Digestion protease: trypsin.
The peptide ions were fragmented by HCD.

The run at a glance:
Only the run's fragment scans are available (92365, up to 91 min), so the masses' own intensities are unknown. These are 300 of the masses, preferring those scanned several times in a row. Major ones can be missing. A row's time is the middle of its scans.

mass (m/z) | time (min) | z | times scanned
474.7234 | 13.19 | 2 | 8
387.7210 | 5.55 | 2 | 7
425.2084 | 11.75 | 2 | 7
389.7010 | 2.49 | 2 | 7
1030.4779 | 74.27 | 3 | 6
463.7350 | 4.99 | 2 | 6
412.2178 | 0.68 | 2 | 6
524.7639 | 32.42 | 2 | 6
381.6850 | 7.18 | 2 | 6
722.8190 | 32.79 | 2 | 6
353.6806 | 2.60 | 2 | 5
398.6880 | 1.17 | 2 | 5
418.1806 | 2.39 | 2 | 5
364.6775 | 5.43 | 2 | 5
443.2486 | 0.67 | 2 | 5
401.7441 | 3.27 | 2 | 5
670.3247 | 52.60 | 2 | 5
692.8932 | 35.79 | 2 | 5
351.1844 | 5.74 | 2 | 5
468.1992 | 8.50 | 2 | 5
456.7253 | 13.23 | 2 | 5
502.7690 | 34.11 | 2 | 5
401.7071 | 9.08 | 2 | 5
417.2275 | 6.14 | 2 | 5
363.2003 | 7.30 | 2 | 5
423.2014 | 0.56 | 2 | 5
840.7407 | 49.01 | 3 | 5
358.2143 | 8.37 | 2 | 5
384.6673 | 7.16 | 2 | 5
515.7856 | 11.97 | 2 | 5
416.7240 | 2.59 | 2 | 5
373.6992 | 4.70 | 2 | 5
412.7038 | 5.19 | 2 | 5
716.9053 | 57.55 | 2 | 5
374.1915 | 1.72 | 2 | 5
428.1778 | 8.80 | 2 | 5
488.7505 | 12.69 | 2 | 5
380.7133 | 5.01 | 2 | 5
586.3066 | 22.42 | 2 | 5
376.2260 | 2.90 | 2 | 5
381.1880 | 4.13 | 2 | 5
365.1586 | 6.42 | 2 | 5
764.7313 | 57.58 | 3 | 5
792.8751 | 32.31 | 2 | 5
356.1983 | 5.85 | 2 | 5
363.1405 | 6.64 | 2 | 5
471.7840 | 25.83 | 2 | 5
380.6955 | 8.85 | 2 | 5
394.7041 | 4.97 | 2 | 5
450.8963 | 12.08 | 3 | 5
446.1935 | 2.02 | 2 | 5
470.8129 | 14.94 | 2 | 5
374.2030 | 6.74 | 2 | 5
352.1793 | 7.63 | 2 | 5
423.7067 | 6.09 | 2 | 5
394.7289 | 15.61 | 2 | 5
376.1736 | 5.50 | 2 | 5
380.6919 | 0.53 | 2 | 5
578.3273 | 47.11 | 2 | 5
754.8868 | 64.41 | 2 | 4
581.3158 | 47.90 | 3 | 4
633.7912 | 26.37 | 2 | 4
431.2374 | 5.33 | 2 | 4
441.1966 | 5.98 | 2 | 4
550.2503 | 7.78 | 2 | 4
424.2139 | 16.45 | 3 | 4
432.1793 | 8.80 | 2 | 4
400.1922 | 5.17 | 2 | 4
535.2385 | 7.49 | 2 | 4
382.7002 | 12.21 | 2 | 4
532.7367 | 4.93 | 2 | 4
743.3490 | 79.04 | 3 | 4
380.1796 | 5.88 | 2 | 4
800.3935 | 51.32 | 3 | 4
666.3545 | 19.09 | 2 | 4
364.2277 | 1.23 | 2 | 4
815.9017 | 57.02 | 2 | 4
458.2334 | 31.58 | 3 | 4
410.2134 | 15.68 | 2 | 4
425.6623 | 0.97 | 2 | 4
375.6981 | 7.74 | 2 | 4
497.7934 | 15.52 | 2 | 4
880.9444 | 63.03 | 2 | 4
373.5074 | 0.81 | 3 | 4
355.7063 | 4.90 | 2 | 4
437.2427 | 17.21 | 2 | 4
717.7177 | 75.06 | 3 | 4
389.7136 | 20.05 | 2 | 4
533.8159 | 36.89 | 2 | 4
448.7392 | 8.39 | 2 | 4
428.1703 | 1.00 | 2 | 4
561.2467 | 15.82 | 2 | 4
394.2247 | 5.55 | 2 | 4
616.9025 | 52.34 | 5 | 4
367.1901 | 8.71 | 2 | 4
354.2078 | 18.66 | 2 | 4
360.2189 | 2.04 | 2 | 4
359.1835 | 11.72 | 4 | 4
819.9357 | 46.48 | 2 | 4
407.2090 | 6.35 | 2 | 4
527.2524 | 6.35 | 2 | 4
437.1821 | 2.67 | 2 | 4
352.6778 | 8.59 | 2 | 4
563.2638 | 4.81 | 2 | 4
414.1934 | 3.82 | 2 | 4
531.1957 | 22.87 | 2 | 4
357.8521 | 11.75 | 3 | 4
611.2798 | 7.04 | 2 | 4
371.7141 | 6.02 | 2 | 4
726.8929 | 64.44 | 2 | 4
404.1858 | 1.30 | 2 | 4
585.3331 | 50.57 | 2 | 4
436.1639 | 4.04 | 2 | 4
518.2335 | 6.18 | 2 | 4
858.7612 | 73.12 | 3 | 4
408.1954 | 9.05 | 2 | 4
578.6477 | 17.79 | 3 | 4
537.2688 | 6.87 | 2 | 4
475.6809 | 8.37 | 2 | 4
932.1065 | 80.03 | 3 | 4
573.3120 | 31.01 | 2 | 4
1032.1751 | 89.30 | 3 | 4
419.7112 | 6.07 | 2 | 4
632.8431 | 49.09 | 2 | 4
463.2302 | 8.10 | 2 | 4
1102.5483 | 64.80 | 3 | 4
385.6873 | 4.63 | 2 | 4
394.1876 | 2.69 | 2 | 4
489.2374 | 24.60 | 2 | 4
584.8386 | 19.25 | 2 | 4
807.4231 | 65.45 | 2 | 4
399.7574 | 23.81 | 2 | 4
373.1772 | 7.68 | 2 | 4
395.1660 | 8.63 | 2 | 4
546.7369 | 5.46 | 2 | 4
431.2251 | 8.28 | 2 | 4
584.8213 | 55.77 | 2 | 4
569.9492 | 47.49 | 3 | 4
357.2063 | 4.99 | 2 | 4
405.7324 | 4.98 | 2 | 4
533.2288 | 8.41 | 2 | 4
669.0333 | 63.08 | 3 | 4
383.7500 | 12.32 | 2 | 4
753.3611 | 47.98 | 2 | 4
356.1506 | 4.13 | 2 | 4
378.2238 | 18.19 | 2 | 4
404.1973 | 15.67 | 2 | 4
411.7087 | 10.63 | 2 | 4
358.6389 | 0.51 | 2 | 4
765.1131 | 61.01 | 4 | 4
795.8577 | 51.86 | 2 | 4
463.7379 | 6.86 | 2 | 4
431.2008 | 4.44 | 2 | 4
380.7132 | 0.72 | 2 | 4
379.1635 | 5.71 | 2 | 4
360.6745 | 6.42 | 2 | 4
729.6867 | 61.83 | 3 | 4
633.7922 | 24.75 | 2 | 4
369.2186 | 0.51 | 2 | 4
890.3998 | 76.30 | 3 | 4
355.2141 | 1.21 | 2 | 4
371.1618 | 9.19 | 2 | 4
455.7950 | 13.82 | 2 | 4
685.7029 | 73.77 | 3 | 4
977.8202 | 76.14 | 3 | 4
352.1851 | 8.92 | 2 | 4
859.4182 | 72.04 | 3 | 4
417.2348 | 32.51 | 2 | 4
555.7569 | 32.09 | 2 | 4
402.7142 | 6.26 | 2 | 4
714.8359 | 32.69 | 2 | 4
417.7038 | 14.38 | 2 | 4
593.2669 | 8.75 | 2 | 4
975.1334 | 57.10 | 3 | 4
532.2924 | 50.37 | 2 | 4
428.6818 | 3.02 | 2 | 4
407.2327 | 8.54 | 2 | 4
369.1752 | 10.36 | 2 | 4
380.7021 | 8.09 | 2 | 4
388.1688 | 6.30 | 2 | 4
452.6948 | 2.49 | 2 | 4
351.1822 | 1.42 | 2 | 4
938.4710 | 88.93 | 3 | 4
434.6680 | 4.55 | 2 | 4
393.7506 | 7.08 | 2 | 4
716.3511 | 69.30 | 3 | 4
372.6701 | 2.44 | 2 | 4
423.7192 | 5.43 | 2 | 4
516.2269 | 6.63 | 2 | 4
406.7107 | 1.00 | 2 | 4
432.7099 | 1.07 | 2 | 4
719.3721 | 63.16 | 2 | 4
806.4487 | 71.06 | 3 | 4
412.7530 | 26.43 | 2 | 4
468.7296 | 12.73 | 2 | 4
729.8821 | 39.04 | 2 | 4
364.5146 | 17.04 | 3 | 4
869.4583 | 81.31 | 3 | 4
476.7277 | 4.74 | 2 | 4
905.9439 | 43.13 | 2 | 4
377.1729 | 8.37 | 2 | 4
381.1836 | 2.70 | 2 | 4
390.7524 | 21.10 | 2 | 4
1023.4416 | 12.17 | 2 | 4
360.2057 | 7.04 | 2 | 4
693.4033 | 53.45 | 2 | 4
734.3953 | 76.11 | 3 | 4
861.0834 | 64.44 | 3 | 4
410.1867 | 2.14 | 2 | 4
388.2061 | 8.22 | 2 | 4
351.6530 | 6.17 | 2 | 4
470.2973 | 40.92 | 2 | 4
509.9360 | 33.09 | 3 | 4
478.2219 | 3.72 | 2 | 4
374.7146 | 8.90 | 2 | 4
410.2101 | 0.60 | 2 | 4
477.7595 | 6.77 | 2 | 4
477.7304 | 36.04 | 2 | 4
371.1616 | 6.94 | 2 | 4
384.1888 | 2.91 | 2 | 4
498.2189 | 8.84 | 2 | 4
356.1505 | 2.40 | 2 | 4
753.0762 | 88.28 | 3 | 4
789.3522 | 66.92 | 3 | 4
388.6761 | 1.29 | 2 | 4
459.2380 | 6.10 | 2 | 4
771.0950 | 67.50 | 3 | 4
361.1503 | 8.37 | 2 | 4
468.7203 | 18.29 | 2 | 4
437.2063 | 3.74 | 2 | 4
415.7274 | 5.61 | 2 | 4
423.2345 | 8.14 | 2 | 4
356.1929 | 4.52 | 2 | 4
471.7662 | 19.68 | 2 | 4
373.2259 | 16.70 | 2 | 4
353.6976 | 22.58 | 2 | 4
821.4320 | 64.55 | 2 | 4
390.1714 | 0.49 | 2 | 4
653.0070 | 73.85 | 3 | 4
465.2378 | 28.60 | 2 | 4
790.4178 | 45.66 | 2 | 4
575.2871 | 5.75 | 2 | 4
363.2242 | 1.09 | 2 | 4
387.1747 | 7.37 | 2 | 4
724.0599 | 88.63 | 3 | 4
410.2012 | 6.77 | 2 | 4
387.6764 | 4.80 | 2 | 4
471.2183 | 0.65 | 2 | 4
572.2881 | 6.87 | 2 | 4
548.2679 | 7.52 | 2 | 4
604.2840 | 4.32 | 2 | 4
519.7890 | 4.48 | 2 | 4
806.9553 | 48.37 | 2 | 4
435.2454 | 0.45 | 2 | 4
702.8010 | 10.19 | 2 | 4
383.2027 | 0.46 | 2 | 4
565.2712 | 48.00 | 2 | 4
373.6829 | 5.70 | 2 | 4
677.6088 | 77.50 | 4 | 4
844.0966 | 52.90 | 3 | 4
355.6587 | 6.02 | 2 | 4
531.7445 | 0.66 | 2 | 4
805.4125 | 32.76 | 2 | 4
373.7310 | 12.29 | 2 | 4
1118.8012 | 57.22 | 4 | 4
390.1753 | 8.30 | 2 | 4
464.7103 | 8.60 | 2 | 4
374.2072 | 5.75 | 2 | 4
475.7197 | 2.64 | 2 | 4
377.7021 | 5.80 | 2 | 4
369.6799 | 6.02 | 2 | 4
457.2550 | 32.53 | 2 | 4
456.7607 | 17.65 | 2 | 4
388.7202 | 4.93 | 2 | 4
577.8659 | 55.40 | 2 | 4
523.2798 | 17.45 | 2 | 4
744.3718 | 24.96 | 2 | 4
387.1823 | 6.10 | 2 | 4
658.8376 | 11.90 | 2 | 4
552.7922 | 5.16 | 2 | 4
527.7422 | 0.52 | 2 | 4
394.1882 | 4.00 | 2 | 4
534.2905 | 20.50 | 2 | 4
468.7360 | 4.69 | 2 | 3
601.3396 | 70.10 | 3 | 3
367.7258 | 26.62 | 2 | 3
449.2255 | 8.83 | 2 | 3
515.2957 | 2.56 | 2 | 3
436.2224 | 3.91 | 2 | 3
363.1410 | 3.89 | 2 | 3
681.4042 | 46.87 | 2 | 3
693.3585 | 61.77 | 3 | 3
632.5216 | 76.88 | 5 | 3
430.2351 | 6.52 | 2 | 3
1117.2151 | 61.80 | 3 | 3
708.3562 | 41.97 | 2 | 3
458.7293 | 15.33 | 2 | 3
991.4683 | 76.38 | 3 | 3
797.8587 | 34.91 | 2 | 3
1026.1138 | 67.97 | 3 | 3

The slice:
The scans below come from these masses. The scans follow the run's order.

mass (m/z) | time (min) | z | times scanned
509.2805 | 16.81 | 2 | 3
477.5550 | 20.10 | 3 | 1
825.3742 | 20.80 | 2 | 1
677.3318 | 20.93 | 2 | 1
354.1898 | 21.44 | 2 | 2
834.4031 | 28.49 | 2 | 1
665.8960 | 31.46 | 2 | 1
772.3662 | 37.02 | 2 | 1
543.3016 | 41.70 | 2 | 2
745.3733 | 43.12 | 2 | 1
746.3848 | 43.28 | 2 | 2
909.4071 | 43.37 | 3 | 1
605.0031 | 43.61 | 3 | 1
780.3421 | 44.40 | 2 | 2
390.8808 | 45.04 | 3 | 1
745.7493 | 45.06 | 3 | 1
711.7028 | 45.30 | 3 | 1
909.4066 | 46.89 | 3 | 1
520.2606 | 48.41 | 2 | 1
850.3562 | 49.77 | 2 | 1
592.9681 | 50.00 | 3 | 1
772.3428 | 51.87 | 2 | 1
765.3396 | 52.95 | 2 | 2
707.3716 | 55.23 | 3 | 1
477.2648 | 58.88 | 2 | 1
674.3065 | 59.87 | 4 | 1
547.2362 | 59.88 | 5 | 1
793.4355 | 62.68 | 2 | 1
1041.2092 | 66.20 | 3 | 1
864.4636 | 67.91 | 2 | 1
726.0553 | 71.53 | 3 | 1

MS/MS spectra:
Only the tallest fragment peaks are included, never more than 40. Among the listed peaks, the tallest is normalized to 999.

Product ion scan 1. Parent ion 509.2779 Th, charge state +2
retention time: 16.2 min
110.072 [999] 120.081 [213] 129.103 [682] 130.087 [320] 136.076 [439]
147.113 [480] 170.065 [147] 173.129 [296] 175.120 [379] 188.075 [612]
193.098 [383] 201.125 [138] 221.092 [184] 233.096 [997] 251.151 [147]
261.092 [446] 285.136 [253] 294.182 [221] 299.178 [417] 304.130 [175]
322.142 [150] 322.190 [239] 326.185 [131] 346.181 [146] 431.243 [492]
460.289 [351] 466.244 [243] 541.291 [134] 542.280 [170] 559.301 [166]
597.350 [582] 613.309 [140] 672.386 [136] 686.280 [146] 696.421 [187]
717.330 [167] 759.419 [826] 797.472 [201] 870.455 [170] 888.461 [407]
Proposed peptide: GYTVHATLR (99%)
Peak identities: {"H immonium": 110.072, "Y immonium": 136.076, "y1": 175.120, "a2": 193.098, "b2": 221.092, "y5^2": 299.178, "b3-H2O": 304.130, "b3": 322.142, "y4": 460.289, "y5": 597.350, "y6": 696.421, "y7": 797.472}

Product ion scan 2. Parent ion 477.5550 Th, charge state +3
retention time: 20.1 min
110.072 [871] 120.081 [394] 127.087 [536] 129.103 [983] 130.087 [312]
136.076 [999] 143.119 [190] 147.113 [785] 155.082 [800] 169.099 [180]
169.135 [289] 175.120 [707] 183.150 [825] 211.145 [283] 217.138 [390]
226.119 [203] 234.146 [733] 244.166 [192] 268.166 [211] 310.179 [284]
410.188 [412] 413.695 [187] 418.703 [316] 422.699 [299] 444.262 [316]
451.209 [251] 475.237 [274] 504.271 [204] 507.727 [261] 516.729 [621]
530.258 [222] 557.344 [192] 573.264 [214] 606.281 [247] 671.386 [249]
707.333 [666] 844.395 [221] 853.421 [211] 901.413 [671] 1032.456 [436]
Proposed peptide: MGPIMGHTMHYR (99%)
Peak identities: {"H immonium": 110.072, "internal GP-CO": 127.087, "Y immonium": 136.076, "internal GP": 155.082, "y1": 175.120, "internal PI-CO": 183.150, "internal PI": 211.145, "internal GPI": 268.166, "y6-H2O^2": 413.695, "y6^2": 422.699, "y7^2": 451.209, "y3": 475.237, "y8-H2O^2": 507.727, "y8^2": 516.729, "y9^2": 573.264, "y4": 606.281, "y5": 707.333, "y6": 844.395, "y7": 901.413, "y8": 1032.456}

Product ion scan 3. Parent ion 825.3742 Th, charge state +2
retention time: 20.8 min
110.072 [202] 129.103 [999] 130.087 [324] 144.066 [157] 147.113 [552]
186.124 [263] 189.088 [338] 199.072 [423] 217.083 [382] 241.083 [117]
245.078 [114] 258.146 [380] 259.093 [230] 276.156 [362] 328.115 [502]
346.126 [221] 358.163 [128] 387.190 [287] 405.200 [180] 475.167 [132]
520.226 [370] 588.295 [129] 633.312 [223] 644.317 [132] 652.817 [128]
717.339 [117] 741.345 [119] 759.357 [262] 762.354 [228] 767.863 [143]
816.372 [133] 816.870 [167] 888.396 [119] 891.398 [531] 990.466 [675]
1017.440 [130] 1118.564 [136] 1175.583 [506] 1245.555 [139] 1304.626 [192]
Proposed peptide: DTEEGKVEEIDEEK (99%)
Peak identities: {"y1-H2O": 129.103, "y1-NH3": 130.087, "y1": 147.113, "internal GK": 186.124, "a2": 189.088, "b2-H2O": 199.072, "b2": 217.083, "internal EE-H2O": 241.083, "internal DE": 245.078, "y2-H2O": 258.146, "internal EE": 259.093, "y2": 276.156, "b3-H2O": 328.115, "b3": 346.126, "internal VEE": 358.163, "y3-H2O": 387.190, "y3": 405.200, "b4": 475.167, "y4": 520.226, "y10^2": 588.295, "y5": 633.312, "y11^2": 652.817, "y12^2": 717.339, "b7-H2O": 741.345, "b7": 759.357, "y6": 762.354, "y13^2": 767.863, "parent-H2O^2": 816.372, "parent-NH3^2": 816.870, "b8": 888.396, "y7": 891.398, "y8": 990.466, "b9": 1017.440, "y9": 1118.564, "y10": 1175.583, "b11": 1245.555, "y11": 1304.626}

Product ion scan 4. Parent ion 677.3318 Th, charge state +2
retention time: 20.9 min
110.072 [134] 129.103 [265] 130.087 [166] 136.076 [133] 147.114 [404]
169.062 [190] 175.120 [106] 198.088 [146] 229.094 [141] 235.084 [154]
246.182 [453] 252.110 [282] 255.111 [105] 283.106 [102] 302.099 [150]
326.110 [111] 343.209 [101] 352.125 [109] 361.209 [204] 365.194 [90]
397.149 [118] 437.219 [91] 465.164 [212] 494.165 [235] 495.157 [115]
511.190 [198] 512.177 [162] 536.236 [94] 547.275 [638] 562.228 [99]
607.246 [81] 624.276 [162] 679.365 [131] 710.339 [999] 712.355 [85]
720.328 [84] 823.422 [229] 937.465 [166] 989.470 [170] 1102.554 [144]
Proposed peptide: NHIVTDWDTPR (90%)
Peak identities: {"H immonium": 110.072, "y1": 175.120, "b2-NH3": 235.084, "b2": 252.110, "b3": 365.194, "y8": 989.470, "y9": 1102.554}

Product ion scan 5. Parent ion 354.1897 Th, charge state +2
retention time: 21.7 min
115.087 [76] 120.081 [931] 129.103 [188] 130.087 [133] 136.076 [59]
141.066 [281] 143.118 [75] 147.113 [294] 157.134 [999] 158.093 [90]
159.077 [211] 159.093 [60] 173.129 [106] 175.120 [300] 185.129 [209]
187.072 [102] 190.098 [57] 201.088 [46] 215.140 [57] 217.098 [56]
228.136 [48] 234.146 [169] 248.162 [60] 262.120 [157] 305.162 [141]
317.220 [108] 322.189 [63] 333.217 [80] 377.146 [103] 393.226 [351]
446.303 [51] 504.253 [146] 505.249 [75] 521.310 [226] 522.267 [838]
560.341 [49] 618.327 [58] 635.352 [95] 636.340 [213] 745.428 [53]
Proposed peptide: ADGFGIK (95%)
Peak identities: {"F immonium": 120.081, "y1-H2O": 129.103, "y1-NH3": 130.087, "y1": 147.113, "a2": 159.077, "b2": 187.072, "internal GFG": 262.120, "y3": 317.220, "internal DGFG": 377.146, "y5": 521.310, "y6-H2O": 618.327, "y6": 636.340}

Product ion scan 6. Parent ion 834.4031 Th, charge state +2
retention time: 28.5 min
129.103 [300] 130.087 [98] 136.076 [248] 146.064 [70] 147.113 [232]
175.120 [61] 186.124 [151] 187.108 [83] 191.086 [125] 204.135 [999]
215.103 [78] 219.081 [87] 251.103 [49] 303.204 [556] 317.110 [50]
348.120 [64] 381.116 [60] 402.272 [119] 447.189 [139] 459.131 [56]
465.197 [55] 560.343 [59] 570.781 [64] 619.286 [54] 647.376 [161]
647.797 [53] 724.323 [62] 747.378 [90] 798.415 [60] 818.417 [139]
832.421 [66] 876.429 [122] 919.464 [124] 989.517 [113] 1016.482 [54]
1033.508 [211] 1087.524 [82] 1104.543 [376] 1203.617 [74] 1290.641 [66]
Proposed peptide: VDYSVTNTAANTAGGAR (90%)
Peak identities: {"Y immonium": 136.076, "y1": 175.120, "a2": 187.108, "b2": 215.103, "b4-H2O": 447.189, "b4": 465.197, "y12-NH3": 1087.524, "y12": 1104.543, "y13": 1203.617, "y14": 1290.641}

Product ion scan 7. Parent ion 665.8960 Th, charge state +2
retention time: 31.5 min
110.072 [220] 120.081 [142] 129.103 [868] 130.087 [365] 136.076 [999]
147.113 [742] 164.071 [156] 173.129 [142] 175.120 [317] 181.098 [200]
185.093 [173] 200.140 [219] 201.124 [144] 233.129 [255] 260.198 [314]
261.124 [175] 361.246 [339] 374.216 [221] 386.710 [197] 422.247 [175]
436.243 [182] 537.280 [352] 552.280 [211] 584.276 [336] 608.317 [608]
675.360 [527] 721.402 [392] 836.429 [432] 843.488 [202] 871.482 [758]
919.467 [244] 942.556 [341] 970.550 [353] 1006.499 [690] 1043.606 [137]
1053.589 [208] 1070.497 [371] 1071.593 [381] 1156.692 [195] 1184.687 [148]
Proposed peptide: RQVFSGPVVTLK (99%)
Peak identities: {"F immonium": 120.081, "y1-H2O": 129.103, "y1-NH3": 130.087, "y1": 147.113, "y2": 260.198, "y3": 361.246, "b7^2": 386.710, "b8^2": 436.243, "b6": 675.360, "a8": 843.488, "b8": 871.482, "a9": 942.556, "b9": 970.550, "a10": 1043.606, "b10-H2O": 1053.589, "b10": 1071.593, "a11": 1156.692, "b11": 1184.687}
Another precursor seems to contribute: YPSM(ox)DLAYAAGR (2+, m/z 665.81): y1 175.120, b2 261.124, y4 374.216, y5 537.280, y6 608.317, y7 721.402, y8 836.429, y10 1070.497

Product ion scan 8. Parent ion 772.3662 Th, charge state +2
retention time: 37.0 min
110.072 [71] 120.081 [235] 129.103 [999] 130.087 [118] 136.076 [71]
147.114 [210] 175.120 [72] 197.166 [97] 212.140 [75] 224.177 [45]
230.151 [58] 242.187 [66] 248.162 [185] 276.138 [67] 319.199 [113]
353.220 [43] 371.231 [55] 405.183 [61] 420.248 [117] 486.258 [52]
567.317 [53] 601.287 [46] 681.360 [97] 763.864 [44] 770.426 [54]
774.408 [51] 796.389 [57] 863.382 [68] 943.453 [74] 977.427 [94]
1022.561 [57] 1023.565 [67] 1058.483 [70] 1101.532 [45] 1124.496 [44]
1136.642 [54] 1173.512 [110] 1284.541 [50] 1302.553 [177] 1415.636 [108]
Proposed peptide: KLEDDFDNFTATK (99%)
Peak identities: {"F immonium": 120.081, "y1-H2O": 129.103, "y1-NH3": 130.087, "y1": 147.114, "b2-H2O": 224.177, "y2-H2O": 230.151, "b2": 242.187, "y2": 248.162, "y3": 319.199, "b3-H2O": 353.220, "b3": 371.231, "y4": 420.248, "b4": 486.258, "y5": 567.317, "b5": 601.287, "y6": 681.360, "parent-NH3^2": 763.864, "y7": 796.389, "b7": 863.382, "y8": 943.453, "b8": 977.427, "y9": 1058.483, "b9": 1124.496, "y10": 1173.512, "y11-H2O": 1284.541, "y11": 1302.553, "y12": 1415.636}

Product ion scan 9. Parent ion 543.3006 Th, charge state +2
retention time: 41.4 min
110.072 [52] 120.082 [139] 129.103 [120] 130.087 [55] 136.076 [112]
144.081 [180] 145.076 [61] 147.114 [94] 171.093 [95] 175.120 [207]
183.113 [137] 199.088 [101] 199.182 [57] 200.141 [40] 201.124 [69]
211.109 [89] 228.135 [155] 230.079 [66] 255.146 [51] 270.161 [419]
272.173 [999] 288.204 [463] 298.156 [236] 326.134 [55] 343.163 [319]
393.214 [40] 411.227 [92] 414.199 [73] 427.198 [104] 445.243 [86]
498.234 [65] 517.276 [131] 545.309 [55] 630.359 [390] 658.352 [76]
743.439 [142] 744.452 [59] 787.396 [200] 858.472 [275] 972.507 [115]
Proposed peptide: LNDIINDIR (99%)
Peak identities: {"y1": 175.120, "a2": 200.141, "b2-NH3": 211.109, "b2": 228.135, "y2": 288.204, "b3-NH3": 326.134, "b3": 343.163, "y4": 517.276, "y5": 630.359, "y6": 743.439, "y7": 858.472, "y8": 972.507}

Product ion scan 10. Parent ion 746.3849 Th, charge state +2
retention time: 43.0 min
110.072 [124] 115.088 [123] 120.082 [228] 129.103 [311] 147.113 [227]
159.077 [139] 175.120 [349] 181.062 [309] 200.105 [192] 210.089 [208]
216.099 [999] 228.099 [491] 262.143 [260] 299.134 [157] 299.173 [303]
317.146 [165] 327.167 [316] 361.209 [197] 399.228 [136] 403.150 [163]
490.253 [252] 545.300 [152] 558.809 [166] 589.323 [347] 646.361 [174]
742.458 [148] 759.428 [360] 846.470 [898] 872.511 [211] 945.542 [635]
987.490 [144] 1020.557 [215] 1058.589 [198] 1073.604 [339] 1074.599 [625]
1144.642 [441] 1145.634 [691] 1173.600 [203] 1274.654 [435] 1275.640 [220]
Proposed peptide: SQTDADLGIVEVDK isolated at M+2 (90%)
Peak identities: {"y1-H2O": 129.103, "y1": 147.113, "b2": 216.099, "y2": 262.143, "b3-H2O": 299.134, "b3": 317.146, "y3": 361.209, "internal DLGI": 399.228, "internal TDAD": 403.150, "y4": 490.253, "y5": 589.323, "y7": 759.428, "y8": 872.511, "y11": 1173.600, "y12": 1274.654}

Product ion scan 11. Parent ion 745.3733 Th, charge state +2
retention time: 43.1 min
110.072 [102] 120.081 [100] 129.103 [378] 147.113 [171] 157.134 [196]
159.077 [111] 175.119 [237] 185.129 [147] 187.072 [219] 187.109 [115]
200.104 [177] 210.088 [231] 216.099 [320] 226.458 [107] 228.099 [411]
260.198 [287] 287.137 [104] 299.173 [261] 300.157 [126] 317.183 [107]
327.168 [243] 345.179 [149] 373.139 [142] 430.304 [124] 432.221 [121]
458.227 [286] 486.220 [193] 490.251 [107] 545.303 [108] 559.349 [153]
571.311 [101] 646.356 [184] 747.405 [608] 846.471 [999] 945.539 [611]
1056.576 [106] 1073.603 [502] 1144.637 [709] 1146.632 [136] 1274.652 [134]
Proposed peptide: SQTDADLGIVEVDK (60%); alternatively anything else (40%)
Peak identities: {"y1-H2O": 129.103, "y1": 147.113, "b2": 216.099, "y4": 490.251, "y5-H2O": 571.311, "y12": 1274.652}
Another precursor seems to contribute: ASSVAQVVTTLQER (2+, m/z 744.90): b2 159.077, y1 175.119, b4 345.179, y3 432.221, y4 545.303, y5 646.356, y7 846.471, y8 945.539, y10 1144.637

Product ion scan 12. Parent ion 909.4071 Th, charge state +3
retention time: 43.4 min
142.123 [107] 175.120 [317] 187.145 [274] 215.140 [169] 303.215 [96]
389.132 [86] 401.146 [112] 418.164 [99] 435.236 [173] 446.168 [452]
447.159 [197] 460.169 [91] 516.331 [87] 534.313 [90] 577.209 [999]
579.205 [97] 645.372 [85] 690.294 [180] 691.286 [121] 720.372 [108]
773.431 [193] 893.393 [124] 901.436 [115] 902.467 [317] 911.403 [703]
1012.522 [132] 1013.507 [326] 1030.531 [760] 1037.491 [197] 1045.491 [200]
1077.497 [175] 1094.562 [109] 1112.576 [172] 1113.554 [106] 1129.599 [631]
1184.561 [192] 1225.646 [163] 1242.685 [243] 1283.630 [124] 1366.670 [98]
Proposed peptide: ITGDDAP(ox)GETWHM(ox)VFSTEGEVPYR (20%); alternatively ITGDDAPGETW(ox)HM(ox)VFSTEGEVPYR (5%); alternatively ITGDDAP(ox)GETW(ox)HMVFSTEGEVPYR (5%); alternatively anything else (70%)
Localization is not certain.
Peak identities, assuming the first: {"y1": 175.120, "a2": 187.145, "b2": 215.140, "internal TGDD": 389.132, "y3": 435.236, "y6": 720.372, "y9": 1037.491, "y18-CH4SO^2": 1045.491, "y18^2": 1077.497, "y10": 1184.561, "y11": 1283.630, "y12-CH4SO": 1366.670}

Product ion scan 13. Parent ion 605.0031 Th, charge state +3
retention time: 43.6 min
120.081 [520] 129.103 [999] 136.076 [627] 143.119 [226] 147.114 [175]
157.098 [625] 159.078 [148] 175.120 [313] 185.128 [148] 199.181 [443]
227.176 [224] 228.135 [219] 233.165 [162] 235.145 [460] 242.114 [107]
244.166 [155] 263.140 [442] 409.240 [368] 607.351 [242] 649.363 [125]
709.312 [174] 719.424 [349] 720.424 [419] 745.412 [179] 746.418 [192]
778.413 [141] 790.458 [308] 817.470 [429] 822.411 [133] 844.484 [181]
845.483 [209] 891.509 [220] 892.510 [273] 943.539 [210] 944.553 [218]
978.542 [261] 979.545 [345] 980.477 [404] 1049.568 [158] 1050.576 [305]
Proposed peptide: AAQEIALADLPPTHPIR (60%); alternatively anything else (40%)
Peak identities: {"y1": 175.120, "y7^2": 409.240, "y6": 720.424, "y7": 817.470, "b10-H2O": 978.542}

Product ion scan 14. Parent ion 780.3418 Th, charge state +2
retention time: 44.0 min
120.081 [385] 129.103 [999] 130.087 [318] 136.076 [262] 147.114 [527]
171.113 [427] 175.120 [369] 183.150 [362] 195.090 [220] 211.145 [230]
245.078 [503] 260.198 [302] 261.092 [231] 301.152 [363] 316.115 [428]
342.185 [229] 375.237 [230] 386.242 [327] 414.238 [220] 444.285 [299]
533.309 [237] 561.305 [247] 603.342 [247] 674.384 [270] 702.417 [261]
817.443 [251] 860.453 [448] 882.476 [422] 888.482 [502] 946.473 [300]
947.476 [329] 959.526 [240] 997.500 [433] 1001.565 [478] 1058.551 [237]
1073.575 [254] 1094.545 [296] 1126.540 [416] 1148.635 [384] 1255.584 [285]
Proposed peptide: unknown

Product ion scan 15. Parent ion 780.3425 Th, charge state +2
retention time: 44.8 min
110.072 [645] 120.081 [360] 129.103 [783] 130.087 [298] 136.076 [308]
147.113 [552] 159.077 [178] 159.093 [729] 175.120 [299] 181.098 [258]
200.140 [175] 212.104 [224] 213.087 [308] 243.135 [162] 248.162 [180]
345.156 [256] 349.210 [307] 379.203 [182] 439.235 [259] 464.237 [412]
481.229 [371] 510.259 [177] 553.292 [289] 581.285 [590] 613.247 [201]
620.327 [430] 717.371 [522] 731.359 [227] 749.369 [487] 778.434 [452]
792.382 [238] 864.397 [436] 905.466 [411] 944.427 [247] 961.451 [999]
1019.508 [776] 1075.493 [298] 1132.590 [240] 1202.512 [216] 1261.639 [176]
Proposed peptide: unidentified

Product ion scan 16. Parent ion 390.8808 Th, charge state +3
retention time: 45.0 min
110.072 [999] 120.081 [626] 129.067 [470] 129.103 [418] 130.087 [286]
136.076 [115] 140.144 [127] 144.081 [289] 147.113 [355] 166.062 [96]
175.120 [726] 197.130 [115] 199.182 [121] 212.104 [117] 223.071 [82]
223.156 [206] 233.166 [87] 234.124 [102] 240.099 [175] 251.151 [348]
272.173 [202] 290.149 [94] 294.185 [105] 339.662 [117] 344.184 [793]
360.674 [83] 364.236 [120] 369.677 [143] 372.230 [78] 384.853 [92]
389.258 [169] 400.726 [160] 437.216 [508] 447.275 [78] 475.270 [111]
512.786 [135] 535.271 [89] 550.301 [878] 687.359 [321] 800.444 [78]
Proposed peptide: EQLLHLFDR (98%)
Peak identities: {"H immonium": 110.072, "F immonium": 120.081, "y1": 175.120, "internal LH-CO": 223.156, "b2-H2O": 240.099, "internal LH": 251.151, "y2": 290.149, "y5^2": 344.184, "internal LLH": 364.236, "y6^2": 400.726, "y3": 437.216, "y8-NH3^2": 512.786, "y4": 550.301, "y5": 687.359, "y6": 800.444}

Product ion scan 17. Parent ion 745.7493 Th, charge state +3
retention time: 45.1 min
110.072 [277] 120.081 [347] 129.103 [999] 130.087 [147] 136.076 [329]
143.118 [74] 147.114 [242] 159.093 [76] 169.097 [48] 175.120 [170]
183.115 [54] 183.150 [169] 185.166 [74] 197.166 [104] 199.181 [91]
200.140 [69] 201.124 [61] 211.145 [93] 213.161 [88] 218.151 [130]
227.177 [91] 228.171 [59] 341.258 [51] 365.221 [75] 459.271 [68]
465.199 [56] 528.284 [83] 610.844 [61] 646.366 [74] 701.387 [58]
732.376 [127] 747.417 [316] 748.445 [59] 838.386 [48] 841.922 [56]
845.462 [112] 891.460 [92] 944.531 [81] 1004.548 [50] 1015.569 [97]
Proposed peptide: KVLIVNTNSGGHAVIGFYFAK (99%)
Peak identities: {"H immonium": 110.072, "F immonium": 120.081, "y1-H2O": 129.103, "y1-NH3": 130.087, "Y immonium": 136.076, "y1": 147.114, "y3^2": 183.115, "internal VL-CO": 185.166, "internal LI-CO": 199.181, "y2-H2O": 200.140, "y2-NH3": 201.124, "b2-NH3": 211.145, "internal VL": 213.161, "y2": 218.151, "internal LI": 227.177, "b2": 228.171, "b3": 341.258, "y3": 365.221, "y4": 528.284, "b12^2": 610.844, "b13^2": 646.366, "y6": 732.376, "y16^2": 841.922, "y7": 845.462, "y17^2": 891.460, "y8": 944.531, "y19^2": 1004.548, "y9": 1015.569}

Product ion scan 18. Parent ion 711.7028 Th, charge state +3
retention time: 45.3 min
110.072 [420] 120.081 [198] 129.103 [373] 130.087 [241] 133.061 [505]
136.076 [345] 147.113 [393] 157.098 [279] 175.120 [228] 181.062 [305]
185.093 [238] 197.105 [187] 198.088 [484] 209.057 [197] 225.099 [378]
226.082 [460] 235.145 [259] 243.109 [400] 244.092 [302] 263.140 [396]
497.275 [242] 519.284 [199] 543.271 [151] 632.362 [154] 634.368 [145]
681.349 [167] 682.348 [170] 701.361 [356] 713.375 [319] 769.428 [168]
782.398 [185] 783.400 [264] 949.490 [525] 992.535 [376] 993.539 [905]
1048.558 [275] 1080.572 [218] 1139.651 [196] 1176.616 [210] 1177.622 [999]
Proposed peptide: DQEGNVTHLSGILHLEGSVK (90%)
Peak identities: {"H immonium": 110.072, "y1-H2O": 129.103, "y1-NH3": 130.087, "y1": 147.113, "b2-H2O": 226.082, "b2": 244.092, "y5": 519.284, "y6": 632.362, "y7": 769.428, "y11": 1139.651}

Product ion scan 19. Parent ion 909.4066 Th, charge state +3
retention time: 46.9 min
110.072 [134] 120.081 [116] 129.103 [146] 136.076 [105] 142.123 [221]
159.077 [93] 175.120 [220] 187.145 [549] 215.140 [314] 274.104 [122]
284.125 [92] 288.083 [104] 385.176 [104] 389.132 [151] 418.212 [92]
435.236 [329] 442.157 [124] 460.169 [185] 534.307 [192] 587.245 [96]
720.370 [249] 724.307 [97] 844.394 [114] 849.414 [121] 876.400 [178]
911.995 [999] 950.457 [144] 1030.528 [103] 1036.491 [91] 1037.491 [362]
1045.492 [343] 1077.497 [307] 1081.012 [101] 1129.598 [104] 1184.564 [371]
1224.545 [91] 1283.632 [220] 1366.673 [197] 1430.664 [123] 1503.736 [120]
Proposed peptide: ITGDDAP(ox)GETWHM(ox)VFSTEGEVPYR (50%); alternatively ITGDDAPGETW(ox)HM(ox)VFSTEGEVPYR (20%); alternatively anything else (30%)
Localization is not certain.
Peak identities, assuming the first: {"H immonium": 110.072, "F immonium": 120.081, "Y immonium": 136.076, "internal TG": 159.077, "y1": 175.120, "a2": 187.145, "b2": 215.140, "internal TGD": 274.104, "internal GDD": 288.083, "internal TGDD": 389.132, "y3-NH3": 418.212, "y3": 435.236, "y4": 534.307, "internal P(ox)GETW": 587.245, "y6": 720.370, "internal P(ox)GETWH": 724.307, "y7": 849.414, "y8": 950.457, "y9": 1037.491, "y18-CH4SO^2": 1045.492, "y18^2": 1077.497, "y10": 1184.564, "y11": 1283.632, "y12-CH4SO": 1366.673, "y12": 1430.664, "y13-CH4SO": 1503.736}

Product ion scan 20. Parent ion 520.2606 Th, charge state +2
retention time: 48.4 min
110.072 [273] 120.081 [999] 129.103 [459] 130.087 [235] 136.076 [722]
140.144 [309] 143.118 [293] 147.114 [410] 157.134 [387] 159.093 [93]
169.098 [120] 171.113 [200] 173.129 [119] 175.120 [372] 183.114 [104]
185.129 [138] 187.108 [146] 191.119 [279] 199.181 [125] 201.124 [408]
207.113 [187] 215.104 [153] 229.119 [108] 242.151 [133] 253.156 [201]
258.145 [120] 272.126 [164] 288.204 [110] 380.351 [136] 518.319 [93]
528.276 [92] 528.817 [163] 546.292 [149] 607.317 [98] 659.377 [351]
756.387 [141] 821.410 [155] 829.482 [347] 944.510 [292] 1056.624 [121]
Proposed peptide: AFDVLSEMK (99%)
Peak identities: {"F immonium": 120.081, "y1-H2O": 129.103, "y1-NH3": 130.087, "y1": 147.114, "a2": 191.119, "b5-H2O": 528.276, "b5": 546.292, "y5": 607.317, "y7": 821.410}

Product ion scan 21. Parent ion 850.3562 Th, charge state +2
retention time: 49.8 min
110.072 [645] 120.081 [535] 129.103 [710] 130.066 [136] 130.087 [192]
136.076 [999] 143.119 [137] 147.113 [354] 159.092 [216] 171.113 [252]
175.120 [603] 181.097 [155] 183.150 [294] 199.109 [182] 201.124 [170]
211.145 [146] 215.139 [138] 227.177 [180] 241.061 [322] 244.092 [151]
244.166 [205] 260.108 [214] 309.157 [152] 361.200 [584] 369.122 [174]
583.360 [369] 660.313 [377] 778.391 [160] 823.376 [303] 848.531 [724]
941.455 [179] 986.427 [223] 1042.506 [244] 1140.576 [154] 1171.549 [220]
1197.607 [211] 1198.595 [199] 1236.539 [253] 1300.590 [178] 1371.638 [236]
Proposed peptide: QDGYSYYYPSDWR (99%)
Peak identities: {"Y immonium": 136.076, "W immonium": 159.092, "y1": 175.120, "b2": 244.092, "y2": 361.200, "y5": 660.313, "y6": 823.376, "y9": 1236.539}

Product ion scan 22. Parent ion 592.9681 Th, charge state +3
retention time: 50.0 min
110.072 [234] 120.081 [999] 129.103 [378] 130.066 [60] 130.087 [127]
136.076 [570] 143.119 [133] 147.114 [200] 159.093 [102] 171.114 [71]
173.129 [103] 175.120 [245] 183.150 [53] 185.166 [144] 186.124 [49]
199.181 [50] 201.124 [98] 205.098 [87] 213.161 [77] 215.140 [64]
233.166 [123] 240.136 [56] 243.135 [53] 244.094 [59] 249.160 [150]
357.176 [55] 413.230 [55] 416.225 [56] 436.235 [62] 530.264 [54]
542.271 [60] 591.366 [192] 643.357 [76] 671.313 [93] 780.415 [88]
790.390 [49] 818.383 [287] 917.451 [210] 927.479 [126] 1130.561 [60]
Proposed peptide: FGTVLENVVFEEHTR (99%)
Peak identities: {"H immonium": 110.072, "F immonium": 120.081, "internal TV-CO": 173.129, "y1": 175.120, "internal VL-CO": 185.166, "internal TV": 201.124, "b2": 205.098, "internal VL": 213.161, "internal LE-CO": 215.140, "internal LE": 243.135, "internal EN": 244.094, "internal LEN": 357.176, "y3": 413.230, "y4": 542.271, "y5": 671.313, "y6": 818.383, "y7": 917.451, "y9": 1130.561}
Another precursor seems to contribute: YLDENTIFHLNPSGR (3+, m/z 592.63): y4 416.225, y6 643.357, y7 780.415, y8 927.479

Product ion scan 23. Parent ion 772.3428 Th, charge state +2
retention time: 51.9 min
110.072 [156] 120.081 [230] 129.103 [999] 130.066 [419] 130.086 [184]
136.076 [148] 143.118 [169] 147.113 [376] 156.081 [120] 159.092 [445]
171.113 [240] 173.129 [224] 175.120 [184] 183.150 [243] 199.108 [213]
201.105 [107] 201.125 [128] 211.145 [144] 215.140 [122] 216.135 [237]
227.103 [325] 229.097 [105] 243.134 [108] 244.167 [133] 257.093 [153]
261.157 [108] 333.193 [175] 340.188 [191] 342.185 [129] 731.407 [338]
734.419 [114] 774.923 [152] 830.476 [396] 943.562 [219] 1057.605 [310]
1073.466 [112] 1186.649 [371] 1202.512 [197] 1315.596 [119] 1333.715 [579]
Proposed peptide: no peptide assigned

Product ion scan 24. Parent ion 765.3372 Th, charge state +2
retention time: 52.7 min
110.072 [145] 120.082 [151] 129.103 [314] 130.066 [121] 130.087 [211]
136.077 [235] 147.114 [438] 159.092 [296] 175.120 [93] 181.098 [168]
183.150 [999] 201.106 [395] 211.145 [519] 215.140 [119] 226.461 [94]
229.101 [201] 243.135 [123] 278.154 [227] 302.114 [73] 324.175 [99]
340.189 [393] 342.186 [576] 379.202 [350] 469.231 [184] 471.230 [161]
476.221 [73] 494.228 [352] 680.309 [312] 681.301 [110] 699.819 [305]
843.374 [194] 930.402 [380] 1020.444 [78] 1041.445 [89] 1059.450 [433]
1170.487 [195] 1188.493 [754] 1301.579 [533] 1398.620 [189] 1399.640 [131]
Proposed peptide: MPLEESYWDTMK (99%)
Peak identities: {"y1-H2O": 129.103, "y1-NH3": 130.087, "Y immonium": 136.077, "y1": 147.114, "W immonium": 159.092, "internal PL-CO": 183.150, "a2": 201.106, "internal PL": 211.145, "internal LE-CO": 215.140, "b2": 229.101, "internal LE": 243.135, "y2": 278.154, "internal WD": 302.114, "b3-H2O": 324.175, "internal PLE": 340.189, "b3": 342.186, "y3": 379.202, "internal PLEE": 469.231, "b4": 471.230, "y4-H2O": 476.221, "y4": 494.228, "y5": 680.309, "y11^2": 699.819, "y6": 843.374, "y7": 930.402, "y8-H2O": 1041.445, "y8": 1059.450, "y9-H2O": 1170.487, "y9": 1188.493, "y10": 1301.579, "y11": 1398.620}

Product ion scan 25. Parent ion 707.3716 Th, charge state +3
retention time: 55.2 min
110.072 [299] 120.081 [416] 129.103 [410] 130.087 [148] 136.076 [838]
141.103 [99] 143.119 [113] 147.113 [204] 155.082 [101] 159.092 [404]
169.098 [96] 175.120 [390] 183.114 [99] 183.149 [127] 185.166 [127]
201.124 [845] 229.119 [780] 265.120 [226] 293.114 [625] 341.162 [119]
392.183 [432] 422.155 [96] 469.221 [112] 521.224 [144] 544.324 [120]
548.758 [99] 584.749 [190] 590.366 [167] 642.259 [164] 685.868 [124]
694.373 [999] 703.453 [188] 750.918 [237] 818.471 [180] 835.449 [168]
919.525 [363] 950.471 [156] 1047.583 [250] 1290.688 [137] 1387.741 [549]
Proposed peptide: VEYEVLPGWQTDISSIRK (99%)
Peak identities: {"y1-H2O": 129.103, "y1-NH3": 130.087, "Y immonium": 136.076, "y1": 147.113, "internal PG": 155.082, "W immonium": 159.092, "a2": 201.124, "b2": 229.119, "internal EY-CO": 265.120, "internal EY": 293.114, "internal PGW": 341.162, "b3": 392.183, "internal EYE": 422.155, "internal PGWQ": 469.221, "b4": 521.224, "y5": 590.366, "y12^2": 694.373, "y6": 703.453, "y13^2": 750.918, "y7": 818.471, "y8": 919.525, "y9": 1047.583, "y11": 1290.688, "y12": 1387.741}

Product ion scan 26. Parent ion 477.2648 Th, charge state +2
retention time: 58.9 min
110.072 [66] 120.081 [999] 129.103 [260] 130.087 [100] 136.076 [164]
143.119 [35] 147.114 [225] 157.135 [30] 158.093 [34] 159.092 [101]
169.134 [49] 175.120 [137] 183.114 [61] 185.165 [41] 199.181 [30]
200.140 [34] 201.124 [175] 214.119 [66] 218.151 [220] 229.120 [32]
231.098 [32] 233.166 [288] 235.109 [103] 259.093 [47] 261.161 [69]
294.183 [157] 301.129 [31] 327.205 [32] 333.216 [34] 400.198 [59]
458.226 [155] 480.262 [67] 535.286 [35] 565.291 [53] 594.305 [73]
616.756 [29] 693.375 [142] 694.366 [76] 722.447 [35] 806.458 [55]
Proposed peptide: FLVNWFK (98%)
Peak identities: {"F immonium": 120.081, "y1-H2O": 129.103, "y1-NH3": 130.087, "y1": 147.114, "W immonium": 159.092, "internal VN": 214.119, "a2": 233.166, "b2": 261.161, "y2": 294.183, "internal NW": 301.129, "internal LVN": 327.205, "internal VNW": 400.198, "y3": 480.262, "y4": 594.305, "y5": 693.375, "y6": 806.458}

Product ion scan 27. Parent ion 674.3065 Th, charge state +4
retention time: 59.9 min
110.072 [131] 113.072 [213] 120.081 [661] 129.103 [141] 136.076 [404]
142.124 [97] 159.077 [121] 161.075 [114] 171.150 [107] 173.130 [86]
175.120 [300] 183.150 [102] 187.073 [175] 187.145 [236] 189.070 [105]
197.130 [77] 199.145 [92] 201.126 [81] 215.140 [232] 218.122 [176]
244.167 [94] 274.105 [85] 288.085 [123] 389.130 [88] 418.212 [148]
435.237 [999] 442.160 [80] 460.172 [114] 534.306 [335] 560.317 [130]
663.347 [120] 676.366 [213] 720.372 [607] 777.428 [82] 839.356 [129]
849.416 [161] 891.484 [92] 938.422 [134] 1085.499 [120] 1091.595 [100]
Proposed peptide: ITGDDAPGETWHMVFSTEGEVPYR (90%)
Peak identities: {"H immonium": 110.072, "F immonium": 120.081, "Y immonium": 136.076, "internal TG": 159.077, "y1": 175.120, "internal DA": 187.073, "a2": 187.145, "b2-H2O": 197.130, "b2": 215.140, "y3^2": 218.122, "a3": 244.167, "internal TGD": 274.105, "internal GDD": 288.085, "internal TGDD": 389.130, "y3-NH3": 418.212, "y3": 435.237, "y4": 534.306, "y5": 663.347, "y6": 720.372, "y7": 849.416}

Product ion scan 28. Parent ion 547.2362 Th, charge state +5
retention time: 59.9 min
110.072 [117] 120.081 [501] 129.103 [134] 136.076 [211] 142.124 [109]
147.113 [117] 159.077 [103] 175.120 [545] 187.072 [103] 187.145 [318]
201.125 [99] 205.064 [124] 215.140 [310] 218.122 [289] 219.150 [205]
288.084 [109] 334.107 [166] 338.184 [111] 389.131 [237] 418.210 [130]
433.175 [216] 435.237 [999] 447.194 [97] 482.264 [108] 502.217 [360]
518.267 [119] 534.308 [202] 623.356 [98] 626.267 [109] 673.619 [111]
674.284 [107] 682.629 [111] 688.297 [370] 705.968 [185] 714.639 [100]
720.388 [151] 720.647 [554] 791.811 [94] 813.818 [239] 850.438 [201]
Proposed peptide: ITGDDAPGETWHMVFSTEGEVPYR with a calcium ion in place of two protons (+37.947 Da); the site is not settled (40%); alternatively anything else (60%)
Peak identities: {"H immonium": 110.072, "F immonium": 120.081, "Y immonium": 136.076, "internal TG": 159.077, "y1": 175.120, "internal DA": 187.072, "a2": 187.145, "b2": 215.140, "y3^2": 218.122, "internal GDD": 288.084, "y2": 338.184, "internal TGDD": 389.131, "y3-NH3": 418.210, "y3": 435.237, "b5": 502.217, "y4": 534.308, "y17^3": 688.297, "y18^3": 720.647}

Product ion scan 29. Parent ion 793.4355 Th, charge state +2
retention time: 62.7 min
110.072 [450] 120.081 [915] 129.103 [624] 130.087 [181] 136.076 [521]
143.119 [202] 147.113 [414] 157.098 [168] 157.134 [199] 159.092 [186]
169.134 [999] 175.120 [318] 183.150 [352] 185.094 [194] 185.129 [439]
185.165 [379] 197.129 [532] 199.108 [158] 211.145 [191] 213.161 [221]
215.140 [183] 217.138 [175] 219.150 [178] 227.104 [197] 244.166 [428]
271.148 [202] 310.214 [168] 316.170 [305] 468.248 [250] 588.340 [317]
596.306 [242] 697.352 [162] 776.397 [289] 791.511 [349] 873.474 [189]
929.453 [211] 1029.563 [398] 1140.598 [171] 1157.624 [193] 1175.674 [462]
Proposed peptide: ALMLQGVEQLADAVK (90%)
Peak identities: {"y1-H2O": 129.103, "y1-NH3": 130.087, "y1": 147.113, "a2": 157.134, "b2": 185.129, "b3": 316.170, "y8": 873.474, "y10": 1029.563, "y11-NH3": 1140.598, "y11": 1157.624}

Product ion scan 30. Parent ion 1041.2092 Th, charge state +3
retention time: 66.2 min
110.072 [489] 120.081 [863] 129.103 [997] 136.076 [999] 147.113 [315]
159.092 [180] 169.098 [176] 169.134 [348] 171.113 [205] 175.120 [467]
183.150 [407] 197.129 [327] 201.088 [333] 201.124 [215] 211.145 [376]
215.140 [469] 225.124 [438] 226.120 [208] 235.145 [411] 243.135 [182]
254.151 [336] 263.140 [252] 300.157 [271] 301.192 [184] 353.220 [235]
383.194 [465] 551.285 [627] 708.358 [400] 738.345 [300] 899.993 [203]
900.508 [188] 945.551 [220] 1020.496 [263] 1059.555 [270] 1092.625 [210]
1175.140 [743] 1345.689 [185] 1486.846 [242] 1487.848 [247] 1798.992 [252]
Proposed peptide: AEAPVGFTPPQLDPNTPSPIFGGSTGGLLRK (60%); alternatively anything else (40%)
Peak identities: {"F immonium": 120.081, "y1-H2O": 129.103, "y1": 147.113, "b2": 201.088, "internal PVG": 254.151, "internal TPSP": 383.194, "internal PPQLD": 551.285, "y18^2": 899.993, "y10": 945.551, "y11": 1092.625, "y23^2": 1175.140, "y15": 1486.846, "y15 M+1": 1487.848, "y18": 1798.992}

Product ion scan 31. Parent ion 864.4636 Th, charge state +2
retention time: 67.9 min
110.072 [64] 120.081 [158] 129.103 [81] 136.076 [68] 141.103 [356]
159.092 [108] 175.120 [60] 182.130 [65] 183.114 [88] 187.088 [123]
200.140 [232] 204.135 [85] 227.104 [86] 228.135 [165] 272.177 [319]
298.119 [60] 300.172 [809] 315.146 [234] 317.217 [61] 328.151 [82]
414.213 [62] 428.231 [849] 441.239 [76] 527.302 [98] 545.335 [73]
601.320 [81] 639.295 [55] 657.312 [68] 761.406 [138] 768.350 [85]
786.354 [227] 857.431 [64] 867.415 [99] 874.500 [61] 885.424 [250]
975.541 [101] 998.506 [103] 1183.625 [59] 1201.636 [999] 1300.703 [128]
Proposed peptide: LWQVPETLSEEVLGK (98%)
Peak identities: {"y1-H2O": 129.103, "W immonium": 159.092, "internal QV-CO": 200.140, "y2": 204.135, "internal PE": 227.104, "internal QV": 228.135, "a2": 272.177, "b2": 300.172, "internal WQ": 315.146, "y3": 317.217, "internal PET": 328.151, "internal WQV": 414.213, "b3": 428.231, "internal PETL": 441.239, "b4": 527.302, "y5": 545.335, "y11^2": 601.320, "internal PETLSE": 657.312, "y7": 761.406, "y8": 874.500, "y9": 975.541, "y11-H2O": 1183.625, "y11": 1201.636, "y12": 1300.703}

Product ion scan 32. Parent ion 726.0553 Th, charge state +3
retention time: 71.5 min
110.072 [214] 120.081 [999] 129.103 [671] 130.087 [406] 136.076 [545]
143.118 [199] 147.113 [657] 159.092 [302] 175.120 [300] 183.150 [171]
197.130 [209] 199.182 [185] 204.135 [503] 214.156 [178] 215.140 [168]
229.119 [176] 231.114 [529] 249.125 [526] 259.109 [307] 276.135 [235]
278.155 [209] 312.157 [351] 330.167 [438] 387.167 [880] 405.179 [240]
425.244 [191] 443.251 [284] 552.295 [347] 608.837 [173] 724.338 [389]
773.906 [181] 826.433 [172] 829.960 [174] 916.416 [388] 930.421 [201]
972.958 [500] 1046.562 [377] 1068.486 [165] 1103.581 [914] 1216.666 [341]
Proposed peptide: EFQIIDTLIGPSLKDEVMK (90%)
Peak identities: {"F immonium": 120.081, "y1-H2O": 129.103, "y1-NH3": 130.087, "y1": 147.113, "internal TL-H2O": 197.130, "internal TL": 215.140, "internal ID": 229.119, "a2": 249.125, "b2-H2O": 259.109, "internal FQ": 276.135, "y2": 278.155, "internal IDT-H2O": 312.157, "internal IDT": 330.167, "b3-H2O": 387.167, "b3": 405.179, "internal IIDT": 443.251, "y10^2": 552.295, "y11^2": 608.837, "y15^2": 829.960, "y9": 1046.562, "y10": 1103.581, "y11": 1216.666}

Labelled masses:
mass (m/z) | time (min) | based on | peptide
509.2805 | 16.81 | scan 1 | GYTVHATLR
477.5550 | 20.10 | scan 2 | MGPIMGHTMHYR
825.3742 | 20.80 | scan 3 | DTEEGKVEEIDEEK
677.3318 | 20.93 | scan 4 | NHIVTDWDTPR
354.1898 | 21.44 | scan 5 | ADGFGIK
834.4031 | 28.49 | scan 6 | VDYSVTNTAANTAGGAR
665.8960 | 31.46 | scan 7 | RQVFSGPVVTLK
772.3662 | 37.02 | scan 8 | KLEDDFDNFTATK
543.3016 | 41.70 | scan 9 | LNDIINDIR
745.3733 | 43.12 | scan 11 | SQTDADLGIVEVDK (uncertain)
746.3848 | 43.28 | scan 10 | SQTDADLGIVEVDK isolated at M+2
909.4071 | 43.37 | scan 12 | ITGDDAP(ox)GETWHM(ox)VFSTEGEVPYR (only a guess)
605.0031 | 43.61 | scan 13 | AAQEIALADLPPTHPIR (uncertain)
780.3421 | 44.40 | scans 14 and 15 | not assigned
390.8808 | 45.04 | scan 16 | EQLLHLFDR
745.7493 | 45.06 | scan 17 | KVLIVNTNSGGHAVIGFYFAK
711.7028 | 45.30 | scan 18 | DQEGNVTHLSGILHLEGSVK
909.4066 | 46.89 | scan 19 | ITGDDAP(ox)GETWHM(ox)VFSTEGEVPYR (uncertain)
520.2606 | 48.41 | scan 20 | AFDVLSEMK
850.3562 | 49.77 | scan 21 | QDGYSYYYPSDWR
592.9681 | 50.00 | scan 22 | FGTVLENVVFEEHTR
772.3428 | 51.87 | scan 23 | not assigned
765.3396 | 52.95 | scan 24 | MPLEESYWDTMK
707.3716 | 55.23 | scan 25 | VEYEVLPGWQTDISSIRK
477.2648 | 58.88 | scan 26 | FLVNWFK
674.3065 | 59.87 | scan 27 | ITGDDAPGETWHMVFSTEGEVPYR
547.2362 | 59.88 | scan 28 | ITGDDAPGETWHMVFSTEGEVPYR with a calcium ion in place of two protons (+37.947 Da); the site is not settled (only a guess)
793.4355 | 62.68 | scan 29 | ALMLQGVEQLADAVK
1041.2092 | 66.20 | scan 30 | AEAPVGFTPPQLDPNTPSPIFGGSTGGLLRK (uncertain)
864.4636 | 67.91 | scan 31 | LWQVPETLSEEVLGK
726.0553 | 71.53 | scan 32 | EFQIIDTLIGPSLKDEVMK